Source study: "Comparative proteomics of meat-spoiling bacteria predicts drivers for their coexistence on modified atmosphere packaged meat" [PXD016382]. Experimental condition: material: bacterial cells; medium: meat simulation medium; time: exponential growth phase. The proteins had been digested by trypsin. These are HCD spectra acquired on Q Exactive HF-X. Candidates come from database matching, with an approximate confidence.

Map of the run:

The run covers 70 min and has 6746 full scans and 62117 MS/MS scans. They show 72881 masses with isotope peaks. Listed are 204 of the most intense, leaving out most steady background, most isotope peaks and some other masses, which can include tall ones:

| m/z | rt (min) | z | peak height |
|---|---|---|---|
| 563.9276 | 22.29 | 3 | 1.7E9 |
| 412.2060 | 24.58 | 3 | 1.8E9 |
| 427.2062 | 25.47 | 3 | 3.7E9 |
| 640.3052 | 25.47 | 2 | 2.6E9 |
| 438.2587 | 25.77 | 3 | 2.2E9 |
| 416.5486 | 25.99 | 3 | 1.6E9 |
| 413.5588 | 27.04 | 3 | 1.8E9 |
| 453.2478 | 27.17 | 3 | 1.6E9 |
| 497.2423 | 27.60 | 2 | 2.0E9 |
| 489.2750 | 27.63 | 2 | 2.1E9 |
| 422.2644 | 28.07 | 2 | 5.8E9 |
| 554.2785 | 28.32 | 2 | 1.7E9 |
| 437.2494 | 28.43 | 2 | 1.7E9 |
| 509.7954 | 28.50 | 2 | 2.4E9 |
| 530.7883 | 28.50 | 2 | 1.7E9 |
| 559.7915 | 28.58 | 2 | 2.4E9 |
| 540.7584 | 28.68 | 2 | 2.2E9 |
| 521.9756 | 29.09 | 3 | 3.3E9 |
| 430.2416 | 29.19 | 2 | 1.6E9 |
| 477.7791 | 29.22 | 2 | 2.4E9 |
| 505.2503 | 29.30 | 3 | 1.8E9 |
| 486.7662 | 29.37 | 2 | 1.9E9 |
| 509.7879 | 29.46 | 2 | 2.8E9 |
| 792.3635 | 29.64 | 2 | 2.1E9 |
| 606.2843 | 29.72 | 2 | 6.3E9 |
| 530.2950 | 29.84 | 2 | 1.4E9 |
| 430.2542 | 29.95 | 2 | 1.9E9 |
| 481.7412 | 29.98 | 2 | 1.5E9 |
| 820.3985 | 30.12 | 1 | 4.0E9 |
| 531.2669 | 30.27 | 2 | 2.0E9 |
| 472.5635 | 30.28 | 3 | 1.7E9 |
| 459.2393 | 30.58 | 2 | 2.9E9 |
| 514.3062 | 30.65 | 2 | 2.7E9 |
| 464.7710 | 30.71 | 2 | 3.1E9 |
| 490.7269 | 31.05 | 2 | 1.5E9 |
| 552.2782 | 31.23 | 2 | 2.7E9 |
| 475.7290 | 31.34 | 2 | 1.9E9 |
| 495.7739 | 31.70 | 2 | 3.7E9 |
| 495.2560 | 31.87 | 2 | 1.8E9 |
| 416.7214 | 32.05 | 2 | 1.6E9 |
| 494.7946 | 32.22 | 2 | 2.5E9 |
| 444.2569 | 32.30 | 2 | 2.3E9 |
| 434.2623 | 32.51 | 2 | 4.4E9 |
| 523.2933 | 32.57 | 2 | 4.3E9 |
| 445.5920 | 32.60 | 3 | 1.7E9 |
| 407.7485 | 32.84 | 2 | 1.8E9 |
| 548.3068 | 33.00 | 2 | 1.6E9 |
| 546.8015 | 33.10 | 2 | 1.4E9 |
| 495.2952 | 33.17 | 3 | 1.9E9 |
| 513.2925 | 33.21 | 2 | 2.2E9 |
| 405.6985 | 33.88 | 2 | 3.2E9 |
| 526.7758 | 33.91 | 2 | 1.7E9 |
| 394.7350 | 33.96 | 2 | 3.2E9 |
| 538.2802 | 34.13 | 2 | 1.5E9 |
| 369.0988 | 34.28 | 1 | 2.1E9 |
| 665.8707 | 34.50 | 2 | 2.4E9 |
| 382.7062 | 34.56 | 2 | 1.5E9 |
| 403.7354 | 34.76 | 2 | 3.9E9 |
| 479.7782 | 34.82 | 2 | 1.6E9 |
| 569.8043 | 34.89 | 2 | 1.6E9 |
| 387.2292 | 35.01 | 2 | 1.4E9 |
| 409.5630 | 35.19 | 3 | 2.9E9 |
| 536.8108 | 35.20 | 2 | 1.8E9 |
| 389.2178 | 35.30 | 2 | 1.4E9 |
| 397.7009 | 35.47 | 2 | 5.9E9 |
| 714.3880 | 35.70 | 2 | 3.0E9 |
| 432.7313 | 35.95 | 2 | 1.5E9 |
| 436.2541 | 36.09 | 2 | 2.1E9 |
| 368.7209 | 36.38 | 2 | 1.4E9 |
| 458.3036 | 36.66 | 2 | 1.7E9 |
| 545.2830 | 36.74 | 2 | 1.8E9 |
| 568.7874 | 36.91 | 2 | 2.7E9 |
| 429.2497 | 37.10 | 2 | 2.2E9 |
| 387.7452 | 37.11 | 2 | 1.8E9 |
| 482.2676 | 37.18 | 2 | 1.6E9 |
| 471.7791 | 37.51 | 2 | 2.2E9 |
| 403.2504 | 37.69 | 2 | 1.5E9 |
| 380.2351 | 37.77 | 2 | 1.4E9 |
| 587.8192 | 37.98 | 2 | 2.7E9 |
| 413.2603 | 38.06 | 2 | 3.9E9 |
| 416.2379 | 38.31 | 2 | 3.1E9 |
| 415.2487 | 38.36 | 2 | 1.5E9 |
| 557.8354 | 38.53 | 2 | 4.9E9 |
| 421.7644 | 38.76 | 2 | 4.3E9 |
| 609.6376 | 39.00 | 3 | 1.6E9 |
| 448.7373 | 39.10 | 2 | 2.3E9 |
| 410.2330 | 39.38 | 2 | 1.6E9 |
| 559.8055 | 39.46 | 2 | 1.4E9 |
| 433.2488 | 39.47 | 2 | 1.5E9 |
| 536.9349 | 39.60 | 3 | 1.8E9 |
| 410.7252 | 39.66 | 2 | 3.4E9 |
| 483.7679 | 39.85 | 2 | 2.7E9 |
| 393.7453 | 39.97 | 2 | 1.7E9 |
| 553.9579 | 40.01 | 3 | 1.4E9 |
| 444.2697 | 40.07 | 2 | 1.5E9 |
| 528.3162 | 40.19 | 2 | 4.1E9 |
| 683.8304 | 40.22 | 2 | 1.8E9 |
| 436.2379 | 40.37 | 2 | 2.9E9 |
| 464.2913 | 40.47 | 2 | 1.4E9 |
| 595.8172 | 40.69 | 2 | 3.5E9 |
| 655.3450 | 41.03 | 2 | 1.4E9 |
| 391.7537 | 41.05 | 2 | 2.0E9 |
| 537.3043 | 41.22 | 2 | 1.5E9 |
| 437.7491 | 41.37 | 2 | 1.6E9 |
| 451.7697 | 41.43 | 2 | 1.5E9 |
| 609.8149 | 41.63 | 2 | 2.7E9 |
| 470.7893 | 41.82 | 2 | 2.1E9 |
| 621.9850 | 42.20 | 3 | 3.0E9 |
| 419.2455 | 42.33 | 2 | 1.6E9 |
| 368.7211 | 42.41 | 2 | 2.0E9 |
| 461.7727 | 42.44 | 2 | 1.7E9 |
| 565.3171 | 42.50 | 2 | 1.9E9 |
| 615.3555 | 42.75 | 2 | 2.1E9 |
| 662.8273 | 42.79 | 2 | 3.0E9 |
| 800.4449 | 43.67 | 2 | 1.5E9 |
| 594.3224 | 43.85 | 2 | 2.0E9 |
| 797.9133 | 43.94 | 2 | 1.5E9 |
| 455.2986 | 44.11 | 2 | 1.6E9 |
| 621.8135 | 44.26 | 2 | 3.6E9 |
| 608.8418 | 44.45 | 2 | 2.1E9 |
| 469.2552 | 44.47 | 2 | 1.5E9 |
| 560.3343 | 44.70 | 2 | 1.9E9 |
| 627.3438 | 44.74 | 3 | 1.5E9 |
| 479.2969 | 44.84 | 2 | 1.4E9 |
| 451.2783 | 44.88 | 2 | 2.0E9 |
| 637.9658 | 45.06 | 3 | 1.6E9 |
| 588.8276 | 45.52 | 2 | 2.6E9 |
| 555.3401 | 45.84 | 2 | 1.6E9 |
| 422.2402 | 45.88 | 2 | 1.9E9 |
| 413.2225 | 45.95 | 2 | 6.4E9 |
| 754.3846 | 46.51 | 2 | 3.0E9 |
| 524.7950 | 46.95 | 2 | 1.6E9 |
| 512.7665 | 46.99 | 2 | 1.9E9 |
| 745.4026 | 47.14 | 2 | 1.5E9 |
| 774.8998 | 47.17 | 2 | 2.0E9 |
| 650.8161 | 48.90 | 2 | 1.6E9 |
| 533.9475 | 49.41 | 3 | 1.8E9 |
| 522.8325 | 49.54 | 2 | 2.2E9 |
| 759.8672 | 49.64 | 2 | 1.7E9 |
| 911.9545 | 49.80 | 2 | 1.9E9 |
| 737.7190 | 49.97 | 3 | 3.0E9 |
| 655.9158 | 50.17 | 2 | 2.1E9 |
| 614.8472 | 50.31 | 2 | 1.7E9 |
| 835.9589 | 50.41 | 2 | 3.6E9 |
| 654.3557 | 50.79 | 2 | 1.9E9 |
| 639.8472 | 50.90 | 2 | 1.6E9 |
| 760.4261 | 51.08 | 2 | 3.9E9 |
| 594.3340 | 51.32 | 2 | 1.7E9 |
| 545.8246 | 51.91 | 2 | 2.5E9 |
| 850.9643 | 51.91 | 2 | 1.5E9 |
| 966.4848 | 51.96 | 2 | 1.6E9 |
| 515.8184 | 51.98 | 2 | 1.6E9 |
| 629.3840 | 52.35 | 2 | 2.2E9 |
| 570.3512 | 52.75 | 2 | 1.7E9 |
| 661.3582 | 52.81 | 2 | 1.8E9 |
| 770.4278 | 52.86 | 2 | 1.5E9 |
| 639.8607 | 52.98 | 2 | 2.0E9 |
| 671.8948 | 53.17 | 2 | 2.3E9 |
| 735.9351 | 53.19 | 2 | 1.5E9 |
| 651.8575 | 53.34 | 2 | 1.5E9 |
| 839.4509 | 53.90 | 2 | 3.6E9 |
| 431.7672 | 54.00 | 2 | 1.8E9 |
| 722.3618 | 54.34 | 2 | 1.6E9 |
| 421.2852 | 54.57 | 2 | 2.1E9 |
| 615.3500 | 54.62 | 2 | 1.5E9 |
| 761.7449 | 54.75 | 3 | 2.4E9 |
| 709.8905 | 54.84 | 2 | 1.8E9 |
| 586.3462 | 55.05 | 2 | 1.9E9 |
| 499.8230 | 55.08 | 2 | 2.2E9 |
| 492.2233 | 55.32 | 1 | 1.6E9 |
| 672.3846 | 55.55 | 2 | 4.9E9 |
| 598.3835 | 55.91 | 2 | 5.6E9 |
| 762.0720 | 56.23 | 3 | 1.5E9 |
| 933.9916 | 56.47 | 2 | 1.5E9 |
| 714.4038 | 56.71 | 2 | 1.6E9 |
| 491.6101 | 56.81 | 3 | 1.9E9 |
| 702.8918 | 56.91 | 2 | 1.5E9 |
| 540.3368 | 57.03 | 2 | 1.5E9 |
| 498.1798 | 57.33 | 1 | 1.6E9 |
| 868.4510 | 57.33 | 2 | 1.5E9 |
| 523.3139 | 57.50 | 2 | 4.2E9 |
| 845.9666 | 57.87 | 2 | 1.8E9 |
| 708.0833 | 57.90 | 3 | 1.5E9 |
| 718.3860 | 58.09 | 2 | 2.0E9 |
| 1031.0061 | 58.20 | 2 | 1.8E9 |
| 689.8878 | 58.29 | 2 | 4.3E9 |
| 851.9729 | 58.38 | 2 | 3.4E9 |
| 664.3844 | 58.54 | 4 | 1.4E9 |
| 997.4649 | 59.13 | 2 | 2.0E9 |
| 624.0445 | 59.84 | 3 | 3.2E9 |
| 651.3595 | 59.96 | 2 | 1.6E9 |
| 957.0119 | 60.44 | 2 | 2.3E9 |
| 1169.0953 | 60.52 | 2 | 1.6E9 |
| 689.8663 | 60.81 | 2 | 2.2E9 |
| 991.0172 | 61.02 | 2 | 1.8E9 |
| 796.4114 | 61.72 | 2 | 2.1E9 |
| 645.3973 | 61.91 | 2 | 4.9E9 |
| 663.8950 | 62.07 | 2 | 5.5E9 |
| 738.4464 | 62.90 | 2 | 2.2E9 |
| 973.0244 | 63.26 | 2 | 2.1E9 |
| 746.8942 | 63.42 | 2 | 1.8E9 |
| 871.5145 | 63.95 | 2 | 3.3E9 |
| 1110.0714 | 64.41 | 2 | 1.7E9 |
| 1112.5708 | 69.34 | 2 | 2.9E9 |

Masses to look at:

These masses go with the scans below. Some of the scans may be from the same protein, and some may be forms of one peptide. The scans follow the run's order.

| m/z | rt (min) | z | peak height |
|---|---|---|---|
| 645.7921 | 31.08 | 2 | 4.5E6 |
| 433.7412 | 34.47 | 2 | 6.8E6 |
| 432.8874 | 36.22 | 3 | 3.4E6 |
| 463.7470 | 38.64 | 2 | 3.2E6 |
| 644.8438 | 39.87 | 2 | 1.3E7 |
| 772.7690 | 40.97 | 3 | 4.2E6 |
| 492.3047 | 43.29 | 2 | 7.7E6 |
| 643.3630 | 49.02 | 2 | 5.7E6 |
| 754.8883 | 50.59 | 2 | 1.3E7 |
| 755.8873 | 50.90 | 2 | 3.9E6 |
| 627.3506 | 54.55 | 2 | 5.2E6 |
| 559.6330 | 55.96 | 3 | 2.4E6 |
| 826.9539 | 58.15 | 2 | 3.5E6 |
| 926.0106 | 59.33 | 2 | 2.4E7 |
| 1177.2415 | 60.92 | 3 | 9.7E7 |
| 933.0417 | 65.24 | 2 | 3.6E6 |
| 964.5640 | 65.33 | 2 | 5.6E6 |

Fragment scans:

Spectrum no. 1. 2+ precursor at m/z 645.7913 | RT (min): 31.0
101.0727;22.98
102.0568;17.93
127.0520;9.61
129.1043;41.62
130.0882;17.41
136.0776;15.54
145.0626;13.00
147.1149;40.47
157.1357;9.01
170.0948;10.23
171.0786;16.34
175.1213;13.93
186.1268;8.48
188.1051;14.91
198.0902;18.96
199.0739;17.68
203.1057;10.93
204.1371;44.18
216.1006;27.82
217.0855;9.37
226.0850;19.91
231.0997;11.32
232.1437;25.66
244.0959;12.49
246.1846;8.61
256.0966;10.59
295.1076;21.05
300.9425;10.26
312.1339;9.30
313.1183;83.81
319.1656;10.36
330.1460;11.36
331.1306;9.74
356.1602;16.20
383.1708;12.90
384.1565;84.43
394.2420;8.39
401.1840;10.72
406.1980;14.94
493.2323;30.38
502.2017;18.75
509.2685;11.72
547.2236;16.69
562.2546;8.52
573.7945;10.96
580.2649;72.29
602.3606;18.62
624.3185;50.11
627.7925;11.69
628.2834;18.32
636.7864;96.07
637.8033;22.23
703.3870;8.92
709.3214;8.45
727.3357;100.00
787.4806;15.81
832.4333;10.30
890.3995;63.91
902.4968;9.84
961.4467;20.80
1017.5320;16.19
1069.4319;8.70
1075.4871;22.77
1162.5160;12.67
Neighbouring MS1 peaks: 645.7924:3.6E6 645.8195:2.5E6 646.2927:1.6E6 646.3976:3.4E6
Ion assignments: 147.1149 -> y1 +K, 204.1371 -> y2 +G, 319.1656 -> y3 +D, 406.1980 -> y4 +S, 493.2323 -> y5 +S, 580.2649 -> y6 +S, 727.3357 -> y7 +F, 890.3995 -> y8 +Y, 961.4467 -> y9 +A, 1075.4871 -> y10 +N, 1162.5160 -> y11 +S, 216.1006 -> b2 +QS, 330.1460 -> b3 +N, 401.1840 -> b4 +A, 129.1043 -> y1-18, 130.0882 -> y1-17, 186.1268 -> y2-18, 562.2546 -> y6-18, 709.3214 -> y7-18, 198.0902 -> b2-18, 199.0739 -> b2-17, 312.1339 -> b3-18, 313.1183 -> b3-17, 383.1708 -> b4-18, 384.1565 -> b4-17, 547.2236 -> b5-17, 1069.4319 -> b10-18, 101.0727 -> a1, 188.1051 -> a2, 636.7864 -> precursor-18^2+, 136.0776 -> immonium Y
Sequence: QSNAYFSSSDGK
Confidence: high

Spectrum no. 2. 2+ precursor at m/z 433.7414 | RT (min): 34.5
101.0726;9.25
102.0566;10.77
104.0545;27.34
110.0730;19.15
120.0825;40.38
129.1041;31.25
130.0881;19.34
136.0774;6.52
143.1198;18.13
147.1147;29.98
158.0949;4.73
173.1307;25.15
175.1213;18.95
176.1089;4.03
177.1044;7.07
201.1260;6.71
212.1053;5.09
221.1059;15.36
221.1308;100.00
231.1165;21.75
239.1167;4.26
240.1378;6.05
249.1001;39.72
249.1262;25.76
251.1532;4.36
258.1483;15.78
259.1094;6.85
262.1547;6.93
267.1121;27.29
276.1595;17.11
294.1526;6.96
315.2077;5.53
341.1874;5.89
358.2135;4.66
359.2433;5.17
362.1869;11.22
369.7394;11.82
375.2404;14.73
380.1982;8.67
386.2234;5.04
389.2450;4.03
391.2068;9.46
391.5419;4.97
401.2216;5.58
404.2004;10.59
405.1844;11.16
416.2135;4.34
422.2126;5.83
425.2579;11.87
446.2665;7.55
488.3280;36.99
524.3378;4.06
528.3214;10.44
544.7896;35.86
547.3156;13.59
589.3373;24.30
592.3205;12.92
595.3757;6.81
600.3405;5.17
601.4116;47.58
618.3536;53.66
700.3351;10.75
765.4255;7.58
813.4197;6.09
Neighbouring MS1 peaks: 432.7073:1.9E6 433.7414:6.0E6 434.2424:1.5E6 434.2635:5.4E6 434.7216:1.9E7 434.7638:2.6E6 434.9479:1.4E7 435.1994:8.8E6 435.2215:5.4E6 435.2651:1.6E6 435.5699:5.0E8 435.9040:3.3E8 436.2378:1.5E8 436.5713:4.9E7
Ion assignments: 147.1147 -> y1 +K, 276.1595 -> y2 +E, 389.2450 -> y3 +I, 446.2665 -> y4 +G, 547.3156 -> y5 +T, 618.3536 -> y6 +A, 765.4255 -> y7 +F, 249.1262 -> b2 +TF, 129.1041 -> y1-18, 130.0881 -> y1-17, 258.1483 -> y2-18, 600.3405 -> y6-18, 231.1165 -> b2-18, 221.1308 -> a2, 102.0566 -> immonium E, 120.0825 -> immonium F
Sequence: TFATGIEK
Confidence: high
Further peaks fit a co-eluting peptide: EHILLSR [z=2] - 175.1213 -> y1, 262.1547 -> y2, 267.1121 -> b2, 375.2404 -> y3, 380.1982 -> b3, 488.3280 -> y4, 601.4116 -> y5

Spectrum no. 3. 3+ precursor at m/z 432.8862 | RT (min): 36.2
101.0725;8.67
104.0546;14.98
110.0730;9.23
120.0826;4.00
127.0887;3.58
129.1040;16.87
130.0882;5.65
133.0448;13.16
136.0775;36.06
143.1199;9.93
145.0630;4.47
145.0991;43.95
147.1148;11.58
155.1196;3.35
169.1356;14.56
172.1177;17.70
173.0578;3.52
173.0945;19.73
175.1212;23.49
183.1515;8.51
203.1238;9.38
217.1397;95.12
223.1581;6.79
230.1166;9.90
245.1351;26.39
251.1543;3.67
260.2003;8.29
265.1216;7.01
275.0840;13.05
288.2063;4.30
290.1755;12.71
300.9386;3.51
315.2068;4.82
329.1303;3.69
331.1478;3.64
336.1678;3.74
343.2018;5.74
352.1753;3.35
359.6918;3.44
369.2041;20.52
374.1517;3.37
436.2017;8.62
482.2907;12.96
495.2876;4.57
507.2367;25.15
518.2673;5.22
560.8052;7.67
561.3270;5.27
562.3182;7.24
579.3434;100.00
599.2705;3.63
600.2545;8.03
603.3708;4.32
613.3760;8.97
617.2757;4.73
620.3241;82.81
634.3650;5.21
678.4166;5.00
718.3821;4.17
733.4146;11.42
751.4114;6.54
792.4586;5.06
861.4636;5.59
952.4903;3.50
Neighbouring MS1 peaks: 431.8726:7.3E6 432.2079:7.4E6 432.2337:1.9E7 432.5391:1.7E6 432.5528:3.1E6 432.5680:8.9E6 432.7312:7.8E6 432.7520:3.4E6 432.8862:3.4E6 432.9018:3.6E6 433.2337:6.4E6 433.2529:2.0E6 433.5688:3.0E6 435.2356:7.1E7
Ion assignments: none
Sequence: no peptide assigned

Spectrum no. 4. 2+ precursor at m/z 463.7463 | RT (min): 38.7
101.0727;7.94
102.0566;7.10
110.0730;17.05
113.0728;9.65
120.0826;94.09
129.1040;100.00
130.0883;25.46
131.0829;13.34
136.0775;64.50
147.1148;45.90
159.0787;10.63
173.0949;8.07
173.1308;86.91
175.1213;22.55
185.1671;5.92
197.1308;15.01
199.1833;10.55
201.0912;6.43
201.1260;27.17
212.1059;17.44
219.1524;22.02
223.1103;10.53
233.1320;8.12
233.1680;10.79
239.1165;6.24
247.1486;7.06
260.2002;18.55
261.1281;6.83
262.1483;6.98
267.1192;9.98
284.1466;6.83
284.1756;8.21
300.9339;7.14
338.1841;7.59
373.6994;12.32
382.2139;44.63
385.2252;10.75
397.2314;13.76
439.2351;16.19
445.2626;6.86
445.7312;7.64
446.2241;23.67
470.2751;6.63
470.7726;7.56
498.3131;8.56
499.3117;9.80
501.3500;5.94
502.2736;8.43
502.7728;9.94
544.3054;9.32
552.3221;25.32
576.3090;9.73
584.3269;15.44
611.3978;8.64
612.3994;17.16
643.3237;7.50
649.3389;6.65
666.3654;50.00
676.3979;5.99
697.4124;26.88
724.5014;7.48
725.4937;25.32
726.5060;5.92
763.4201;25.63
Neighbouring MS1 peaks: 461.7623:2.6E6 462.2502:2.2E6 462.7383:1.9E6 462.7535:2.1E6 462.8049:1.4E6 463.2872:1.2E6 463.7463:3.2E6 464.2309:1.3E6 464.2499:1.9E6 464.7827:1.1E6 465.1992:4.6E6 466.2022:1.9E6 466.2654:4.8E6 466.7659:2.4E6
Ion assignments: 175.1213 -> y1 +R, 338.1841 -> y2 +Y, 439.2351 -> y3 +T, 552.3221 -> y4 +L, 666.3654 -> y5 +N, 763.4201 -> y6 +P, 382.2139 -> y6^2+, 261.1281 -> b2 +YP, 649.3389 -> y5-17, 373.6994 -> y6-17^2+, 233.1320 -> a2, 136.0775 -> immonium Y
Sequence: YPNLTYR
Confidence: fairly high

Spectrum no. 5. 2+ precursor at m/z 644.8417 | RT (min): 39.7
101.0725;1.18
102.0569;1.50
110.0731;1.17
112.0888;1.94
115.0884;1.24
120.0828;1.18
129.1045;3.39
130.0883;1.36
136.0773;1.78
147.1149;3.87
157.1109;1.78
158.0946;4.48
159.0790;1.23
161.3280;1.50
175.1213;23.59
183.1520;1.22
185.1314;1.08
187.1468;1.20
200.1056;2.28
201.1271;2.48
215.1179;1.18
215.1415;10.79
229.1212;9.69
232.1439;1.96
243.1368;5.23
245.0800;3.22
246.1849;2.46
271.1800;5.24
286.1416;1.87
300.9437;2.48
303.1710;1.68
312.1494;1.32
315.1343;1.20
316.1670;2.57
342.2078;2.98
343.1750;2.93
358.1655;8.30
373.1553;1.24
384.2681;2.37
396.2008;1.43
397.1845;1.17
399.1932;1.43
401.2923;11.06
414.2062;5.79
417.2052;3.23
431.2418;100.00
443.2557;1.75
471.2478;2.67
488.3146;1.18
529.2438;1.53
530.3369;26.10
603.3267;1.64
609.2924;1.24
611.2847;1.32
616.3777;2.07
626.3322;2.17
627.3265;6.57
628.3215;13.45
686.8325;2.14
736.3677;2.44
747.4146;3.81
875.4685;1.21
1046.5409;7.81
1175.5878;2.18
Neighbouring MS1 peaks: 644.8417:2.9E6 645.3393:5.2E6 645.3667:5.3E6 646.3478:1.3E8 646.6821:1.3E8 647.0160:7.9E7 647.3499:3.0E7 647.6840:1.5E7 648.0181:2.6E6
Ion assignments: 147.1149 -> y1 +K, 246.1849 -> y2 +V, 488.3146 -> y4 +EI, 616.3777 -> y5 +Q, 747.4146 -> y6 +M, 875.4685 -> y7 +Q, 1046.5409 -> y9 +GN, 1175.5878 -> y10 +E, 243.1368 -> b2 +IE, 414.2062 -> b4 +GN, 129.1045 -> y1-18, 130.0883 -> y1-17, 215.1415 -> a2, 101.0725 -> immonium Q, 102.0569 -> immonium E
Sequence: IEGNQMQEIVK
Confidence: fairly high

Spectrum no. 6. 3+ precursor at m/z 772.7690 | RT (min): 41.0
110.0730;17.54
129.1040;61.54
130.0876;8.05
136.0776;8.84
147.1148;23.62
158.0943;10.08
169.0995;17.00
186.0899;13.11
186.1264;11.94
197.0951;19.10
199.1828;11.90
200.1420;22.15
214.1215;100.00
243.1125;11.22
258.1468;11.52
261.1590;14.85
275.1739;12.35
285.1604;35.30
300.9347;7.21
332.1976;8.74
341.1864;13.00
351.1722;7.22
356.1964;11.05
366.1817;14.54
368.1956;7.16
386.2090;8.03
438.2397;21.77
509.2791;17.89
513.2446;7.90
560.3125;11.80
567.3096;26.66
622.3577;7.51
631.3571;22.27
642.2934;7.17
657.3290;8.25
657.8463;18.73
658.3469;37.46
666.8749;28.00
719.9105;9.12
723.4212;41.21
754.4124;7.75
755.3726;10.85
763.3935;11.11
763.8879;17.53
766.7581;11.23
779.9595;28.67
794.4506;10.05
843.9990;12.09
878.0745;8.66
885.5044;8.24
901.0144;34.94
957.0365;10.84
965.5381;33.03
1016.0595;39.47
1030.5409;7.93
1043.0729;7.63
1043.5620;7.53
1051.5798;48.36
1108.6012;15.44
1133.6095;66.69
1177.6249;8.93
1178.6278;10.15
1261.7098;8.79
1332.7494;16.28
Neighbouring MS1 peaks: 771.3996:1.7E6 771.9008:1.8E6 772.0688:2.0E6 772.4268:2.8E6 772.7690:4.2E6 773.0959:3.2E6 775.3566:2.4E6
Ion assignments: 147.1148 -> y1 +K, 275.1739 -> y2 +Q, 438.2397 -> y3 +Y, 509.2791 -> y4 +A, 622.3577 -> y5 +L, 794.4506 -> y7 +AT, 1133.6095 -> y10 +PNQ, 567.3096 -> y10^2+, 1261.7098 -> y11 +K, 631.3571 -> y11^2+, 1332.7494 -> y12 +A, 666.8749 -> y12^2+, 723.4212 -> y13^2+ +I, 779.9595 -> y14^2+ +L, 843.9990 -> y15^2+ +Q, 901.0144 -> y16^2+ +N, 965.5381 -> y17^2+ +E, 1016.0595 -> y18^2+ +T, 1051.5798 -> y19^2+ +A, 1108.6012 -> y20^2+ +N, 214.1215 -> b2 +VN, 285.1604 -> b3 +A, 386.2090 -> b4 +T, 129.1040 -> y1-18, 130.0876 -> y1-17, 258.1468 -> y2-17, 1043.0729 -> y19-17^2+, 197.0951 -> b2-17, 368.1956 -> b4-18, 186.1264 -> a2, 766.7581 -> precursor-17^3+, 158.0943 -> int NA-28, 186.0899 -> int NA, 200.1420 -> int AK, 243.1125 -> int NQ, 356.1964 -> int NQL, 136.0776 -> immonium Y
Sequence: VNATENQLIAKPNQATLAYQK picked at isotope +1
Confidence: fairly high

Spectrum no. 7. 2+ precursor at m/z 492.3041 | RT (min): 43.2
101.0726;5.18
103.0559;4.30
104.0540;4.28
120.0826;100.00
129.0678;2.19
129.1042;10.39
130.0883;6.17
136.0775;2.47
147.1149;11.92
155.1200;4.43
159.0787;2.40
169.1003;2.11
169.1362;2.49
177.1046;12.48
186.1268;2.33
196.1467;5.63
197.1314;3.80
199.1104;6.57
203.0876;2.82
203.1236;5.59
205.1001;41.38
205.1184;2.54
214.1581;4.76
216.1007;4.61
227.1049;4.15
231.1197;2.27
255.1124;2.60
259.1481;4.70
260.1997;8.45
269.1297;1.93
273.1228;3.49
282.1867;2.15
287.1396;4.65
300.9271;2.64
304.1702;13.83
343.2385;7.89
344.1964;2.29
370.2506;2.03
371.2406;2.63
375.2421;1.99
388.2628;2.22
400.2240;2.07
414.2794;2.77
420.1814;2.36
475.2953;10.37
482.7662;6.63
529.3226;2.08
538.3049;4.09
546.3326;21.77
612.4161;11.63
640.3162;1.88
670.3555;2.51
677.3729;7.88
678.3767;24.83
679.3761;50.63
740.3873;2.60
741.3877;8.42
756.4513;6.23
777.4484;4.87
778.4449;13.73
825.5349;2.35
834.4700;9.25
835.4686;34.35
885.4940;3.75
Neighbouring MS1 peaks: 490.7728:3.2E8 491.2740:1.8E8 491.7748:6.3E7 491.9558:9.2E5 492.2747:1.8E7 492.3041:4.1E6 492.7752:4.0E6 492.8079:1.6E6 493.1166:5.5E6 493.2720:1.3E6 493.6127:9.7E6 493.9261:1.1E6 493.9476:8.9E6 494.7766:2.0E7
Ion assignments: 147.1149 -> y1 +K, 612.4161 -> y6, 825.5349 -> y8 +NV, 159.0787 -> b2 +GT, 273.1228 -> b3 +N, 129.1042 -> y1-18, 130.0883 -> y1-17, 255.1124 -> b3-18
Sequence: GTNVPAILAK
Confidence: fairly high
Further peaks fit a co-eluting peptide: FGVMASQLK [z=2] - 205.1001 -> b2, 260.1997 -> y2, 304.1702 -> b3, 388.2628 -> y3, 475.2953 -> y4, 546.3326 -> y5, 677.3729 -> y6

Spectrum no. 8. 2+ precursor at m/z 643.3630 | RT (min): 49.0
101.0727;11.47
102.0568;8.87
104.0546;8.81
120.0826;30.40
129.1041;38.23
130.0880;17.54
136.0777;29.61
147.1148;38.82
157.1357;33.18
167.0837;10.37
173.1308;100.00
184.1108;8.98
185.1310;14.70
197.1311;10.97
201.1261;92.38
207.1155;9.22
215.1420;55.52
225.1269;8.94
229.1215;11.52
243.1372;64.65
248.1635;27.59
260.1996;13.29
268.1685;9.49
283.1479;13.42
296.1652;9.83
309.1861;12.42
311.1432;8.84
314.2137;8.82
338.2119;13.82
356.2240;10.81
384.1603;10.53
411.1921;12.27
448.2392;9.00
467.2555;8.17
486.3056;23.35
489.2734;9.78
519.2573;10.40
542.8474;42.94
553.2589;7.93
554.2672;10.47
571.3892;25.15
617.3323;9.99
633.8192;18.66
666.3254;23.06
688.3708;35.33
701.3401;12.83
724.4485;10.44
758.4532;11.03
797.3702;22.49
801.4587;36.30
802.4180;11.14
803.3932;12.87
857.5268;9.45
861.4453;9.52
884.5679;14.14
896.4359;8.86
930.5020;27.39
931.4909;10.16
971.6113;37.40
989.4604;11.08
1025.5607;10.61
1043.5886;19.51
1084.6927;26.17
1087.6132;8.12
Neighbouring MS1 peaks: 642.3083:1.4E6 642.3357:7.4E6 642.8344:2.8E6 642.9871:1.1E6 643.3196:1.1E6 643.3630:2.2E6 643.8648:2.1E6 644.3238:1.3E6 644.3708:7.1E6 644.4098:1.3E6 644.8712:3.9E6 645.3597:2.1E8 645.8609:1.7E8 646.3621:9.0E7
Ion assignments: 147.1148 -> y1 +K, 489.2734 -> y4 +NVE, 617.3323 -> y5 +Q, 688.3708 -> y6 +A, 801.4587 -> y7 +L, 930.5020 -> y8 +E, 1043.5886 -> y9 +L, 243.1372 -> b2 +EL, 356.2240 -> b3 +L, 129.1041 -> y1-18, 130.0880 -> y1-17, 225.1269 -> b2-18, 338.2119 -> b3-18, 467.2555 -> b4-18, 102.0568 -> a1, 215.1420 -> a2, 101.0727 -> immonium Q
Sequence: ELLELAQNVEK
Confidence: high

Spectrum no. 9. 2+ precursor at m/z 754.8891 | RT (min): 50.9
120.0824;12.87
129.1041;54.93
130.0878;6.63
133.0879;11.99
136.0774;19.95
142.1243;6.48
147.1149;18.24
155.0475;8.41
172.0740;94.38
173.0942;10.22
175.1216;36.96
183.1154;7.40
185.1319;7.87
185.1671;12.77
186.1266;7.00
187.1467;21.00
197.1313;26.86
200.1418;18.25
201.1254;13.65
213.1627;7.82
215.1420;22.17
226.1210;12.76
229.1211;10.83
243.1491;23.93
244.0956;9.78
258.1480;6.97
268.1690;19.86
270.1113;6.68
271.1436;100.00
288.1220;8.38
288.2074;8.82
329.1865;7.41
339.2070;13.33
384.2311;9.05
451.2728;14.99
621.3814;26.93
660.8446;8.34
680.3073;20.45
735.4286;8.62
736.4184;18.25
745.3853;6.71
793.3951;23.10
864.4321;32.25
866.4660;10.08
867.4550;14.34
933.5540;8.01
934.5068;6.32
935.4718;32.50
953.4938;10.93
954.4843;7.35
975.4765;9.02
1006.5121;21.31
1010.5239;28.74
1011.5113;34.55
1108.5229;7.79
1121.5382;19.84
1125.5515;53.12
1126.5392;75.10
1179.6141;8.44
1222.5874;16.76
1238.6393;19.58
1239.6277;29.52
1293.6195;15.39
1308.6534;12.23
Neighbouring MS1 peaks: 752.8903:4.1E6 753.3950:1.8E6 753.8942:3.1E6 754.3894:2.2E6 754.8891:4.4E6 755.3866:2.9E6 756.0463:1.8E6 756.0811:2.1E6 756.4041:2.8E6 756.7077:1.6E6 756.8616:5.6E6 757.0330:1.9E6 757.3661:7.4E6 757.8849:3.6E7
Ion assignments: 175.1216 -> y1 +R, 288.2074 -> y2 +L, 451.2728 -> y3 +Y, 621.3814 -> y5 +GI, 735.4286 -> y6 +N, 866.4660 -> y7 +M, 953.4938 -> y8 +S, 1010.5239 -> y9 +G, 1125.5515 -> y10 +D, 1238.6393 -> y11 +I, 172.0740 -> b2 +GN, 271.1436 -> b3 +V, 384.2311 -> b4 +I, 1108.5229 -> y10-17, 660.8446 -> y12-17^2+, 155.0475 -> b2-17, 243.1491 -> a3, 185.1671 -> int VI-28, 201.1254 -> int ID-28, 213.1627 -> int VI, 229.1211 -> int ID, 136.0774 -> immonium Y
Sequence: GNVIDGSMNGIYLR
Confidence: high
Further peaks fit a co-eluting peptide: LTATDAAAINEFDR [z=2] - 215.1420 -> b2, 680.3073 -> y5, 793.3951 -> y6, 864.4321 -> y7, 935.4718 -> y8, 1006.5121 -> y9, 1121.5382 -> y10, 1222.5874 -> y11, 1293.6195 -> y12

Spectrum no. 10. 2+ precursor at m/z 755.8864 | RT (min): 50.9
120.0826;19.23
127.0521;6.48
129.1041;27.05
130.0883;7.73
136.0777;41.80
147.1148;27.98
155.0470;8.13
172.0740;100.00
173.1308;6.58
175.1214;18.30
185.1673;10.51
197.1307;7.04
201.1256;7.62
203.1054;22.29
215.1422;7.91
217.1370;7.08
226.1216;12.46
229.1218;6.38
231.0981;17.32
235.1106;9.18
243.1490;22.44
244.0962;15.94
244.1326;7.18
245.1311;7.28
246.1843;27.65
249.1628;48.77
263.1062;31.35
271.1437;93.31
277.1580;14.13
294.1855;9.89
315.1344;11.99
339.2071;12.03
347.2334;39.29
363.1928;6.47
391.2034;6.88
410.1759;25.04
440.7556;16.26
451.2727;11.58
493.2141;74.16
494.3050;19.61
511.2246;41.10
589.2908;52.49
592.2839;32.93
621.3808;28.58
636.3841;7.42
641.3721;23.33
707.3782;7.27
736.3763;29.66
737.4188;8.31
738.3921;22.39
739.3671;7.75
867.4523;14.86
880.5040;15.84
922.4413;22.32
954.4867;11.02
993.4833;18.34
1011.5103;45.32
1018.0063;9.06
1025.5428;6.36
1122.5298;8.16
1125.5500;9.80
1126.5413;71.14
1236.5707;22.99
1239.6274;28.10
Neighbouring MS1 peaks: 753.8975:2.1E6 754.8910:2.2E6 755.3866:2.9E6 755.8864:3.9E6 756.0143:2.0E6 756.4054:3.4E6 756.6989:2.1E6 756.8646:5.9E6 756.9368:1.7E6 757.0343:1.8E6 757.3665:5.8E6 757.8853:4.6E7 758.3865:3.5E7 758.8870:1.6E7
Ion assignments: 175.1214 -> y1 +R, 451.2727 -> y3 +YL, 621.3808 -> y5 +GI, 867.4523 -> y7 +MN[+0.9840], 954.4867 -> y8 +S, 1011.5103 -> y9 +G, 1126.5413 -> y10 +D, 1239.6274 -> y11 +I, 172.0740 -> b2 +GN, 271.1437 -> b3 +V, 155.0470 -> b2-17, 243.1490 -> a3, 136.0777 -> immonium Y
Sequence: GNVIDGSMN[+0.9840]GIYLR picked at isotope +1
Confidence: low

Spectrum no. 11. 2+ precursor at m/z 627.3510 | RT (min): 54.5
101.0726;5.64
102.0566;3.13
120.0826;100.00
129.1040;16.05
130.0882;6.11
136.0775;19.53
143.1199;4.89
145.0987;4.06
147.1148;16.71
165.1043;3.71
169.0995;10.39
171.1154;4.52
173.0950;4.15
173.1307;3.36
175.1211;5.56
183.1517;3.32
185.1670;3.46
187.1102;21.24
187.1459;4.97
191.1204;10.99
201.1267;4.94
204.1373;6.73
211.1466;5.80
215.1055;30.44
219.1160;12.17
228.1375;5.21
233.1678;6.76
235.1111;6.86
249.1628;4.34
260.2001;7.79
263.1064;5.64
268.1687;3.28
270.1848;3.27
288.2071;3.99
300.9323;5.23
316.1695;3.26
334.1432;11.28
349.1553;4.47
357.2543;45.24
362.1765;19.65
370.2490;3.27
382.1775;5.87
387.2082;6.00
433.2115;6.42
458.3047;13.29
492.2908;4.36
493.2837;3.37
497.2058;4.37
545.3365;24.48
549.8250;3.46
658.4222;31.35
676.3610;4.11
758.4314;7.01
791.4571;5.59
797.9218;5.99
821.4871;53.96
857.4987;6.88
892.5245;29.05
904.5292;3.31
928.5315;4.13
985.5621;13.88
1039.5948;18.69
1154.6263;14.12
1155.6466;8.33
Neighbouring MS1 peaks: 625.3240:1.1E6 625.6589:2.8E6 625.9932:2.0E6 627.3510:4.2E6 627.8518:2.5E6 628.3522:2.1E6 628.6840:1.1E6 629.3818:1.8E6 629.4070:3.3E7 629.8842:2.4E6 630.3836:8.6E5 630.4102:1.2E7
Ion assignments: 147.1148 -> y1 +K, 260.2001 -> y2 +L, 357.2543 -> y3 +P, 458.3047 -> y4 +T, 545.3365 -> y5 +S, 658.4222 -> y6 +L, 821.4871 -> y7 +Y, 892.5245 -> y8 +A, 1039.5948 -> y9 +F, 1154.6263 -> y10 +D, 215.1055 -> b2 +VD, 362.1765 -> b3 +F, 433.2115 -> b4 +A, 129.1040 -> y1-18, 130.0882 -> y1-17, 187.1102 -> a2, 173.1307 -> int LS-28, 183.1517 -> int PL-28, 191.1204 -> int FA-28, 201.1267 -> int LS, 211.1466 -> int PL, 219.1160 -> int FA, 235.1111 -> int AY, 263.1064 -> int DF, 334.1432 -> int DFA, 497.2058 -> int DFAY, 120.0826 -> immonium F, 136.0775 -> immonium Y
Sequence: VDFAYLSTPLK
Confidence: high

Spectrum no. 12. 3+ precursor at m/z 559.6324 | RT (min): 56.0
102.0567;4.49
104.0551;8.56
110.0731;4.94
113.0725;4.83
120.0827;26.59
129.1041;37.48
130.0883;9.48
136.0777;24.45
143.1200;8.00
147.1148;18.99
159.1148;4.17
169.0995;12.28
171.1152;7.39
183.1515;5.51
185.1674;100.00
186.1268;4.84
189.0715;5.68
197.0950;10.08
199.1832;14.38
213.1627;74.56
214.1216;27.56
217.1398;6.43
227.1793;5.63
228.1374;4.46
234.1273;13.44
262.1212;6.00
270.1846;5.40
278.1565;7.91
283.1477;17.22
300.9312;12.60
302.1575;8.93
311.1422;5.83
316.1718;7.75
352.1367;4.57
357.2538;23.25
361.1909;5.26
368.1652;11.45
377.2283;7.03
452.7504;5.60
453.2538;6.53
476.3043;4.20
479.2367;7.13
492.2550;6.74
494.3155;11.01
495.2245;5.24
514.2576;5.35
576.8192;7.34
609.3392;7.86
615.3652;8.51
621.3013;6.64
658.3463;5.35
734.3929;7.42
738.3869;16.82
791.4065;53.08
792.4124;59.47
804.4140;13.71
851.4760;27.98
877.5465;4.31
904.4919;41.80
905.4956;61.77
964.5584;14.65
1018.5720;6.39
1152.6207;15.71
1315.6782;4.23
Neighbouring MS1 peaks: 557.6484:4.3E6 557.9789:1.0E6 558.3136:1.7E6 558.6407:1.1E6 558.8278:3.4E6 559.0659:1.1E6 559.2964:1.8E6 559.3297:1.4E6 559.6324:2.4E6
Ion assignments: 147.1148 -> y1 +K, 357.2538 -> y3 +PL, 494.3155 -> y4 +H, 609.3392 -> y5 +D, 738.3869 -> y6 +E, 851.4760 -> y7 +L, 964.5584 -> y8 +I, 1152.6207 -> y10 +GM, 576.8192 -> y10^2+, 1315.6782 -> y11 +Y, 658.3463 -> y11^2+, 214.1216 -> b2 +VN, 361.1909 -> b3 +F, 129.1041 -> y1-18, 130.0883 -> y1-17, 476.3043 -> y4-18, 197.0950 -> b2-17, 186.1268 -> a2, 302.1575 -> int GMI, 352.1367 -> int YGM, 368.1652 -> int FYG, 495.2245 -> int LEDH, 102.0567 -> immonium E, 104.0551 -> immonium M, 110.0731 -> immonium H, 120.0827 -> immonium F, 136.0777 -> immonium Y
Sequence: VNFYGMILEDHPLK picked at isotope +1
Confidence: high

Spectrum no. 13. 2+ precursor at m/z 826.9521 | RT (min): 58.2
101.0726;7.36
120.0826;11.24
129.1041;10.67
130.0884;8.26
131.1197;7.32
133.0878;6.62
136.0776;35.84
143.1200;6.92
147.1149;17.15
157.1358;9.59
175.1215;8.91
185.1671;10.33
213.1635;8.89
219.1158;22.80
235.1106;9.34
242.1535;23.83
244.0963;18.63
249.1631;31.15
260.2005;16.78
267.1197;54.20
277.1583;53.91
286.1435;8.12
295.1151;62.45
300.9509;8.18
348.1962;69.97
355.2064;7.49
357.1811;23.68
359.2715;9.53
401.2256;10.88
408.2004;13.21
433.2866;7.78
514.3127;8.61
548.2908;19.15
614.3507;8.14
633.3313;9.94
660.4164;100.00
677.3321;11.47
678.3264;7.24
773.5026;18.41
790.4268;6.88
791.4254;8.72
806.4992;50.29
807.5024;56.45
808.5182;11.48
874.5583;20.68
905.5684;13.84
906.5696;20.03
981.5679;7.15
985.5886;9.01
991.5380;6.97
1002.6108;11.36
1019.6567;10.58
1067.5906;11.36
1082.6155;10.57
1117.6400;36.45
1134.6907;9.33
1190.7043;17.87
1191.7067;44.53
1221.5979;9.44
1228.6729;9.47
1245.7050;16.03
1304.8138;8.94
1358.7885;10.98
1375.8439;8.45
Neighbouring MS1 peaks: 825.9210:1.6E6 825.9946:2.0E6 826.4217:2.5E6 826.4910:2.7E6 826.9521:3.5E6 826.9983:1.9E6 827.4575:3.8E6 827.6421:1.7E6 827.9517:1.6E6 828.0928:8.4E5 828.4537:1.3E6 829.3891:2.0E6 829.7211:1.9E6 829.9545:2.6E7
Ion assignments: 147.1149 -> y1 +K, 260.2005 -> y2 +L, 359.2715 -> y3 +V, 660.4164 -> y6 +PGF, 773.5026 -> y7 +L, 874.5583 -> y8 +T, 1002.6108 -> y9 +Q, 1117.6400 -> y10 +D, 1245.7050 -> y11 +Q, 1358.7885 -> y12 +L, 295.1151 -> b2 +YM, 408.2004 -> b3 +L, 129.1041 -> y1-18, 130.0884 -> y1-17, 985.5886 -> y9-17, 1228.6729 -> y11-17, 614.3507 -> y11-18^2+, 267.1197 -> a2, 357.1811 -> int LQD, 401.2256 -> int PGFV, 514.3127 -> int PGFVL, 101.0726 -> immonium Q, 120.0826 -> immonium F, 136.0776 -> immonium Y
Sequence: YMLQDQTLPGFVLK
Confidence: high

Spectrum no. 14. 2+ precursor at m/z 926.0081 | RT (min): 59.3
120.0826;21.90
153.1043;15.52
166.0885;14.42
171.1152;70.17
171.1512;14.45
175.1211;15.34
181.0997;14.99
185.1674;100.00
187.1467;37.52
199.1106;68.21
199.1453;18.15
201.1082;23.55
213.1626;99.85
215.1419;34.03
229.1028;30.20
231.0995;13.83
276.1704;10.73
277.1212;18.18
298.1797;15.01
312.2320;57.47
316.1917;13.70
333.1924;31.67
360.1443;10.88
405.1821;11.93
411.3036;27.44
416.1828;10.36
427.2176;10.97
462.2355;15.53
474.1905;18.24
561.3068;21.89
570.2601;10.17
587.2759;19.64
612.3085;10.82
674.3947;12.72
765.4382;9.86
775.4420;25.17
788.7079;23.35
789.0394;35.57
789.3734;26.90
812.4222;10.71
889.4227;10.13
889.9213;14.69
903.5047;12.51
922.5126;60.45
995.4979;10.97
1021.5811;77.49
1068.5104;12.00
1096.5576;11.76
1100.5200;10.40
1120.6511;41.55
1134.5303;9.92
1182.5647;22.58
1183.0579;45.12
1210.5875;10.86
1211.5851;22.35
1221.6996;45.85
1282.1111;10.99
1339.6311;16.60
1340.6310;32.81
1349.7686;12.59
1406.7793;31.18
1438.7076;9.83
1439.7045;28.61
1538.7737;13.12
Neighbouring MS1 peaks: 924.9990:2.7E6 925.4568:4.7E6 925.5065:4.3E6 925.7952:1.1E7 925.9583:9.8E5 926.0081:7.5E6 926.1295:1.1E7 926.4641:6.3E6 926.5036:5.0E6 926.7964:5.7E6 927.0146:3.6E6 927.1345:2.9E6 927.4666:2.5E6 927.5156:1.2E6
Ion assignments: 175.1211 -> y1 +R, 276.1704 -> y2 +T, 333.1924 -> y3 +G, 462.2355 -> y4 +E, 561.3068 -> y5 +V, 674.3947 -> y6 +I, 775.4420 -> y7 +T, 922.5126 -> y8 +F, 1021.5811 -> y9 +V, 1120.6511 -> y10 +V, 1221.6996 -> y11 +T, 1349.7686 -> y12 +Q, 1406.7793 -> y13 +G, 215.1419 -> b2 +TL, 316.1917 -> b3 +T, 298.1797 -> b3-18, 612.3085 -> b6-18, 812.4222 -> b8-18, 187.1467 -> a2, 416.1828 -> int TEGQ, 120.0826 -> immonium F
Sequence: TLTEGQTVVFTIVEGTR
Confidence: high
Further peaks fit a co-eluting peptide: VLVVVEDTNDFATLSAR [z=2] - 213.1626 -> b2, 312.2320 -> b3, 411.3036 -> b4, 765.4382 -> y7, 1210.5875 -> y11, 1339.6311 -> y12, 1438.7076 -> y13

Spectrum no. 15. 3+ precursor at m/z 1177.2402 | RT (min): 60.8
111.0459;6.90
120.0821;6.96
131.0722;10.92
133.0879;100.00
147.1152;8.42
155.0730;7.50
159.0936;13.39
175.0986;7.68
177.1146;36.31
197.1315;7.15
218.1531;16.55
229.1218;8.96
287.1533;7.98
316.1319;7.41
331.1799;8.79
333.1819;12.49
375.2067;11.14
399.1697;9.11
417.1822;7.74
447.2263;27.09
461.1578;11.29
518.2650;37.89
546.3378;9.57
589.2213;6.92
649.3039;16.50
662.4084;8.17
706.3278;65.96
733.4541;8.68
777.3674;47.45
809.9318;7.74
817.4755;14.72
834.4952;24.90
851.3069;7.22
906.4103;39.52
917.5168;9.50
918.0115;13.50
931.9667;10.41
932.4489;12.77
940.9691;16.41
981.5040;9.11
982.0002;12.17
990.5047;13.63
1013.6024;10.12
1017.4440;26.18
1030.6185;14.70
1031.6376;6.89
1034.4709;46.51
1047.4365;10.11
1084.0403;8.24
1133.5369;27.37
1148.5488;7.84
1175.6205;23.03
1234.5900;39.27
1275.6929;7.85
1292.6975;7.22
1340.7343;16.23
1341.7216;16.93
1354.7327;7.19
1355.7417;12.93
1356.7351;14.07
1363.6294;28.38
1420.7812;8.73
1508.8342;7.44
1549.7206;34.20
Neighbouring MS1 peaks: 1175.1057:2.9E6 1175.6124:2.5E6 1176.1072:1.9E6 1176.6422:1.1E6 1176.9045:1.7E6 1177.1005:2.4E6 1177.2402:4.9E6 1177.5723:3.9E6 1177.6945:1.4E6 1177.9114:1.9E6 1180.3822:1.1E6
Ion assignments: none
Sequence: unassigned

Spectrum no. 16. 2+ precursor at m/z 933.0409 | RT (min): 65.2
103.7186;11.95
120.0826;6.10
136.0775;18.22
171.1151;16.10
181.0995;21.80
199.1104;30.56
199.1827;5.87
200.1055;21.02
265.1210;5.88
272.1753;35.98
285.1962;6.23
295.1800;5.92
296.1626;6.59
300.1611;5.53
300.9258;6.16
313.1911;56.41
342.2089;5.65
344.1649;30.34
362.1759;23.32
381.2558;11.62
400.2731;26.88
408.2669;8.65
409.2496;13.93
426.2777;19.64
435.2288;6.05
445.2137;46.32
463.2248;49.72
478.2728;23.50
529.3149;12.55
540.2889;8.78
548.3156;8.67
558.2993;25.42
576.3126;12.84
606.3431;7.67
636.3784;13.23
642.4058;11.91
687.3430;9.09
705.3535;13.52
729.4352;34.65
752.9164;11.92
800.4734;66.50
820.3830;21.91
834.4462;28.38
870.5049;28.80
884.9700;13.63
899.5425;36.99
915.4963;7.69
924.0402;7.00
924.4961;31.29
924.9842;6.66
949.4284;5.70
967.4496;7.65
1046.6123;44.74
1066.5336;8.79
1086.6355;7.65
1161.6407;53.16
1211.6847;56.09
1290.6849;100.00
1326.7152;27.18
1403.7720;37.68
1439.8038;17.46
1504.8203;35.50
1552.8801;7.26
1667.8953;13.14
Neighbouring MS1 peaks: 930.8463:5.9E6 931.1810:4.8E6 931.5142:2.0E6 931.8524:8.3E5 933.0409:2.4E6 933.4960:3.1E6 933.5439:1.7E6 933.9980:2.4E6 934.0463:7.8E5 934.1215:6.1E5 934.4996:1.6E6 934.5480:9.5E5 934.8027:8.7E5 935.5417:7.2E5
Ion assignments: 870.5049 -> y8, 1211.6847 -> y11 +PML, 606.3431 -> y11^2+, 1326.7152 -> y12 +D, 1439.8038 -> y13 +L, 1552.8801 -> y14 +I, 200.1055 -> b2 +QA, 313.1911 -> b3 +L, 426.2777 -> b4 +I, 295.1800 -> b3-18, 296.1626 -> b3-17, 408.2669 -> b4-18, 409.2496 -> b4-17, 636.3784 -> b6-18, 285.1962 -> a3, 924.0402 -> precursor-18^2+, 300.1611 -> int ELG, 342.2089 -> int ILD
Sequence: QALILDPMLPVELGEVK
Confidence: fairly high

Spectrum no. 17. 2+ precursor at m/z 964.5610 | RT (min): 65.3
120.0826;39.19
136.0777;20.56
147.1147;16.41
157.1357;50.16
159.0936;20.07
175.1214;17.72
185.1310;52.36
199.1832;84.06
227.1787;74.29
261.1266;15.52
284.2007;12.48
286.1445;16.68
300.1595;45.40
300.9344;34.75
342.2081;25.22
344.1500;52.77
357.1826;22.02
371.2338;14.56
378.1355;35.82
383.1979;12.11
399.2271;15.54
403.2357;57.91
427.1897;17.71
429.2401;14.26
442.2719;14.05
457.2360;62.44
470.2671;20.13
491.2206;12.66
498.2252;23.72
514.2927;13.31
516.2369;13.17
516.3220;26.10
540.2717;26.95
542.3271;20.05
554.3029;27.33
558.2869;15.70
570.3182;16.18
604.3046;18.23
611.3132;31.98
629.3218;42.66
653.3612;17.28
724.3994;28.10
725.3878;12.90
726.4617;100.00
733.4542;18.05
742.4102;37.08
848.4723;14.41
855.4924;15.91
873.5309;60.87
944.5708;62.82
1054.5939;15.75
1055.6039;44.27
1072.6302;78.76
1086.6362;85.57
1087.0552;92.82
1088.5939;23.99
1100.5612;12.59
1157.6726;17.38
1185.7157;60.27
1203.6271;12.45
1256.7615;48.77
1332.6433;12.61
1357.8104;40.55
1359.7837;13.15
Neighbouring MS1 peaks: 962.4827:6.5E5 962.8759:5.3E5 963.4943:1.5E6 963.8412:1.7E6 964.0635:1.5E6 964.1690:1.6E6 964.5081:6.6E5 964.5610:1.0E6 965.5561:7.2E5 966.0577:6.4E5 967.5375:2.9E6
Ion assignments: 147.1147 -> y1 +K, 403.2357 -> y5, 516.3220 -> y6 +I, 726.4617 -> y8 +PL, 873.5309 -> y9 +F, 944.5708 -> y10 +A, 1072.6302 -> y11 +Q, 1185.7157 -> y12 +I, 1256.7615 -> y13 +A, 1357.8104 -> y14 +T, 227.1787 -> b2 +IL, 342.2081 -> b3 +D, 457.2360 -> b4 +D, 570.3182 -> b5 +L, 742.4102 -> b7 +TA, 855.4924 -> b8 +I, 1054.5939 -> b10 +QA, 1055.6039 -> y11-17, 653.3612 -> b6-18, 724.3994 -> b7-18, 199.1832 -> a2, 429.2401 -> a4, 542.3271 -> a5, 157.1357 -> int AI-28, 185.1310 -> int AI, 284.2007 -> int LIG, 344.1500 -> int LDD, 120.0826 -> immonium F
Sequence: ILDDLTAIQAFPLIGGAAK picked at isotope +1
Confidence: high

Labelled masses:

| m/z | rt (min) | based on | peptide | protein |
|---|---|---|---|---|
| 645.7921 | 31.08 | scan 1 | QSNAYFSSSDGK | Cellobiose phosphorylase (A0AAW8R793) |
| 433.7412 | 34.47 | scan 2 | TFATGIEK | Cellobiose phosphorylase (A0AAW8R793) |
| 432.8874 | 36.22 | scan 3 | not assigned | - |
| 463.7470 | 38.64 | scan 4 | YPNLTYR | Cellobiose phosphorylase (A0AAW8R793) |
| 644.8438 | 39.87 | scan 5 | IEGNQMQEIVK | Cellobiose phosphorylase (A0AAW8R793) |
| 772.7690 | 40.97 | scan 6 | VNATENQLIAKPNQATLAYQK picked at isotope +1 | Cellobiose phosphorylase (A0AAW8R793) |
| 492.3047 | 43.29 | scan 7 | GTNVPAILAK | Cellobiose phosphorylase (A0AAW8R793) |
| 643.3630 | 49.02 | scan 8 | ELLELAQNVEK | Cellobiose phosphorylase (A0AAW8R793) |
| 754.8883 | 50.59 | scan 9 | GNVIDGSMNGIYLR | Cellobiose phosphorylase (A0AAW8R793) |
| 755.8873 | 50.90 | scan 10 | GNVIDGSMN[+0.9840]GIYLR picked at isotope +1 (uncertain) | Cellobiose phosphorylase (A0AAW8R793), if the peptide is right |
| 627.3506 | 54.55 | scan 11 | VDFAYLSTPLK | Cellobiose phosphorylase (A0AAW8R793) |
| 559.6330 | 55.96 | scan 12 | VNFYGMILEDHPLK picked at isotope +1 | Cellobiose phosphorylase (A0AAW8R793) |
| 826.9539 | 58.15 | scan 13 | YMLQDQTLPGFVLK | Cellobiose phosphorylase (A0AAW8R793) |
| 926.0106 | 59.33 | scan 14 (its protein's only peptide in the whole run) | TLTEGQTVVFTIVEGTR | Cold-shock protein (A0A2R8A0E1) (rests on one peptide) |
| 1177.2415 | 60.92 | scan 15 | not assigned | - |
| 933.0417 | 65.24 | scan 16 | QALILDPMLPVELGEVK | Cellobiose phosphorylase (A0AAW8R793) |
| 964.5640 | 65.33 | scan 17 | ILDDLTAIQAFPLIGGAAK picked at isotope +1 | Cellobiose phosphorylase (A0AAW8R793) |

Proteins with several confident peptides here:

- Scans 1, 2, 4, 5, 6, 7, 8, 9, 11, 12, 13, 16 and 17: 13 peptides of Cellobiose phosphorylase (MX635_02795, A0AAW8R793). These scans cover residues 36-68, 194-203, 233-246, 479-506, 789-796, 804-814, 819-832, 965-976, 1027-1054 and 1089-1099 of its 1114 residues. Scan 10 may belong here too.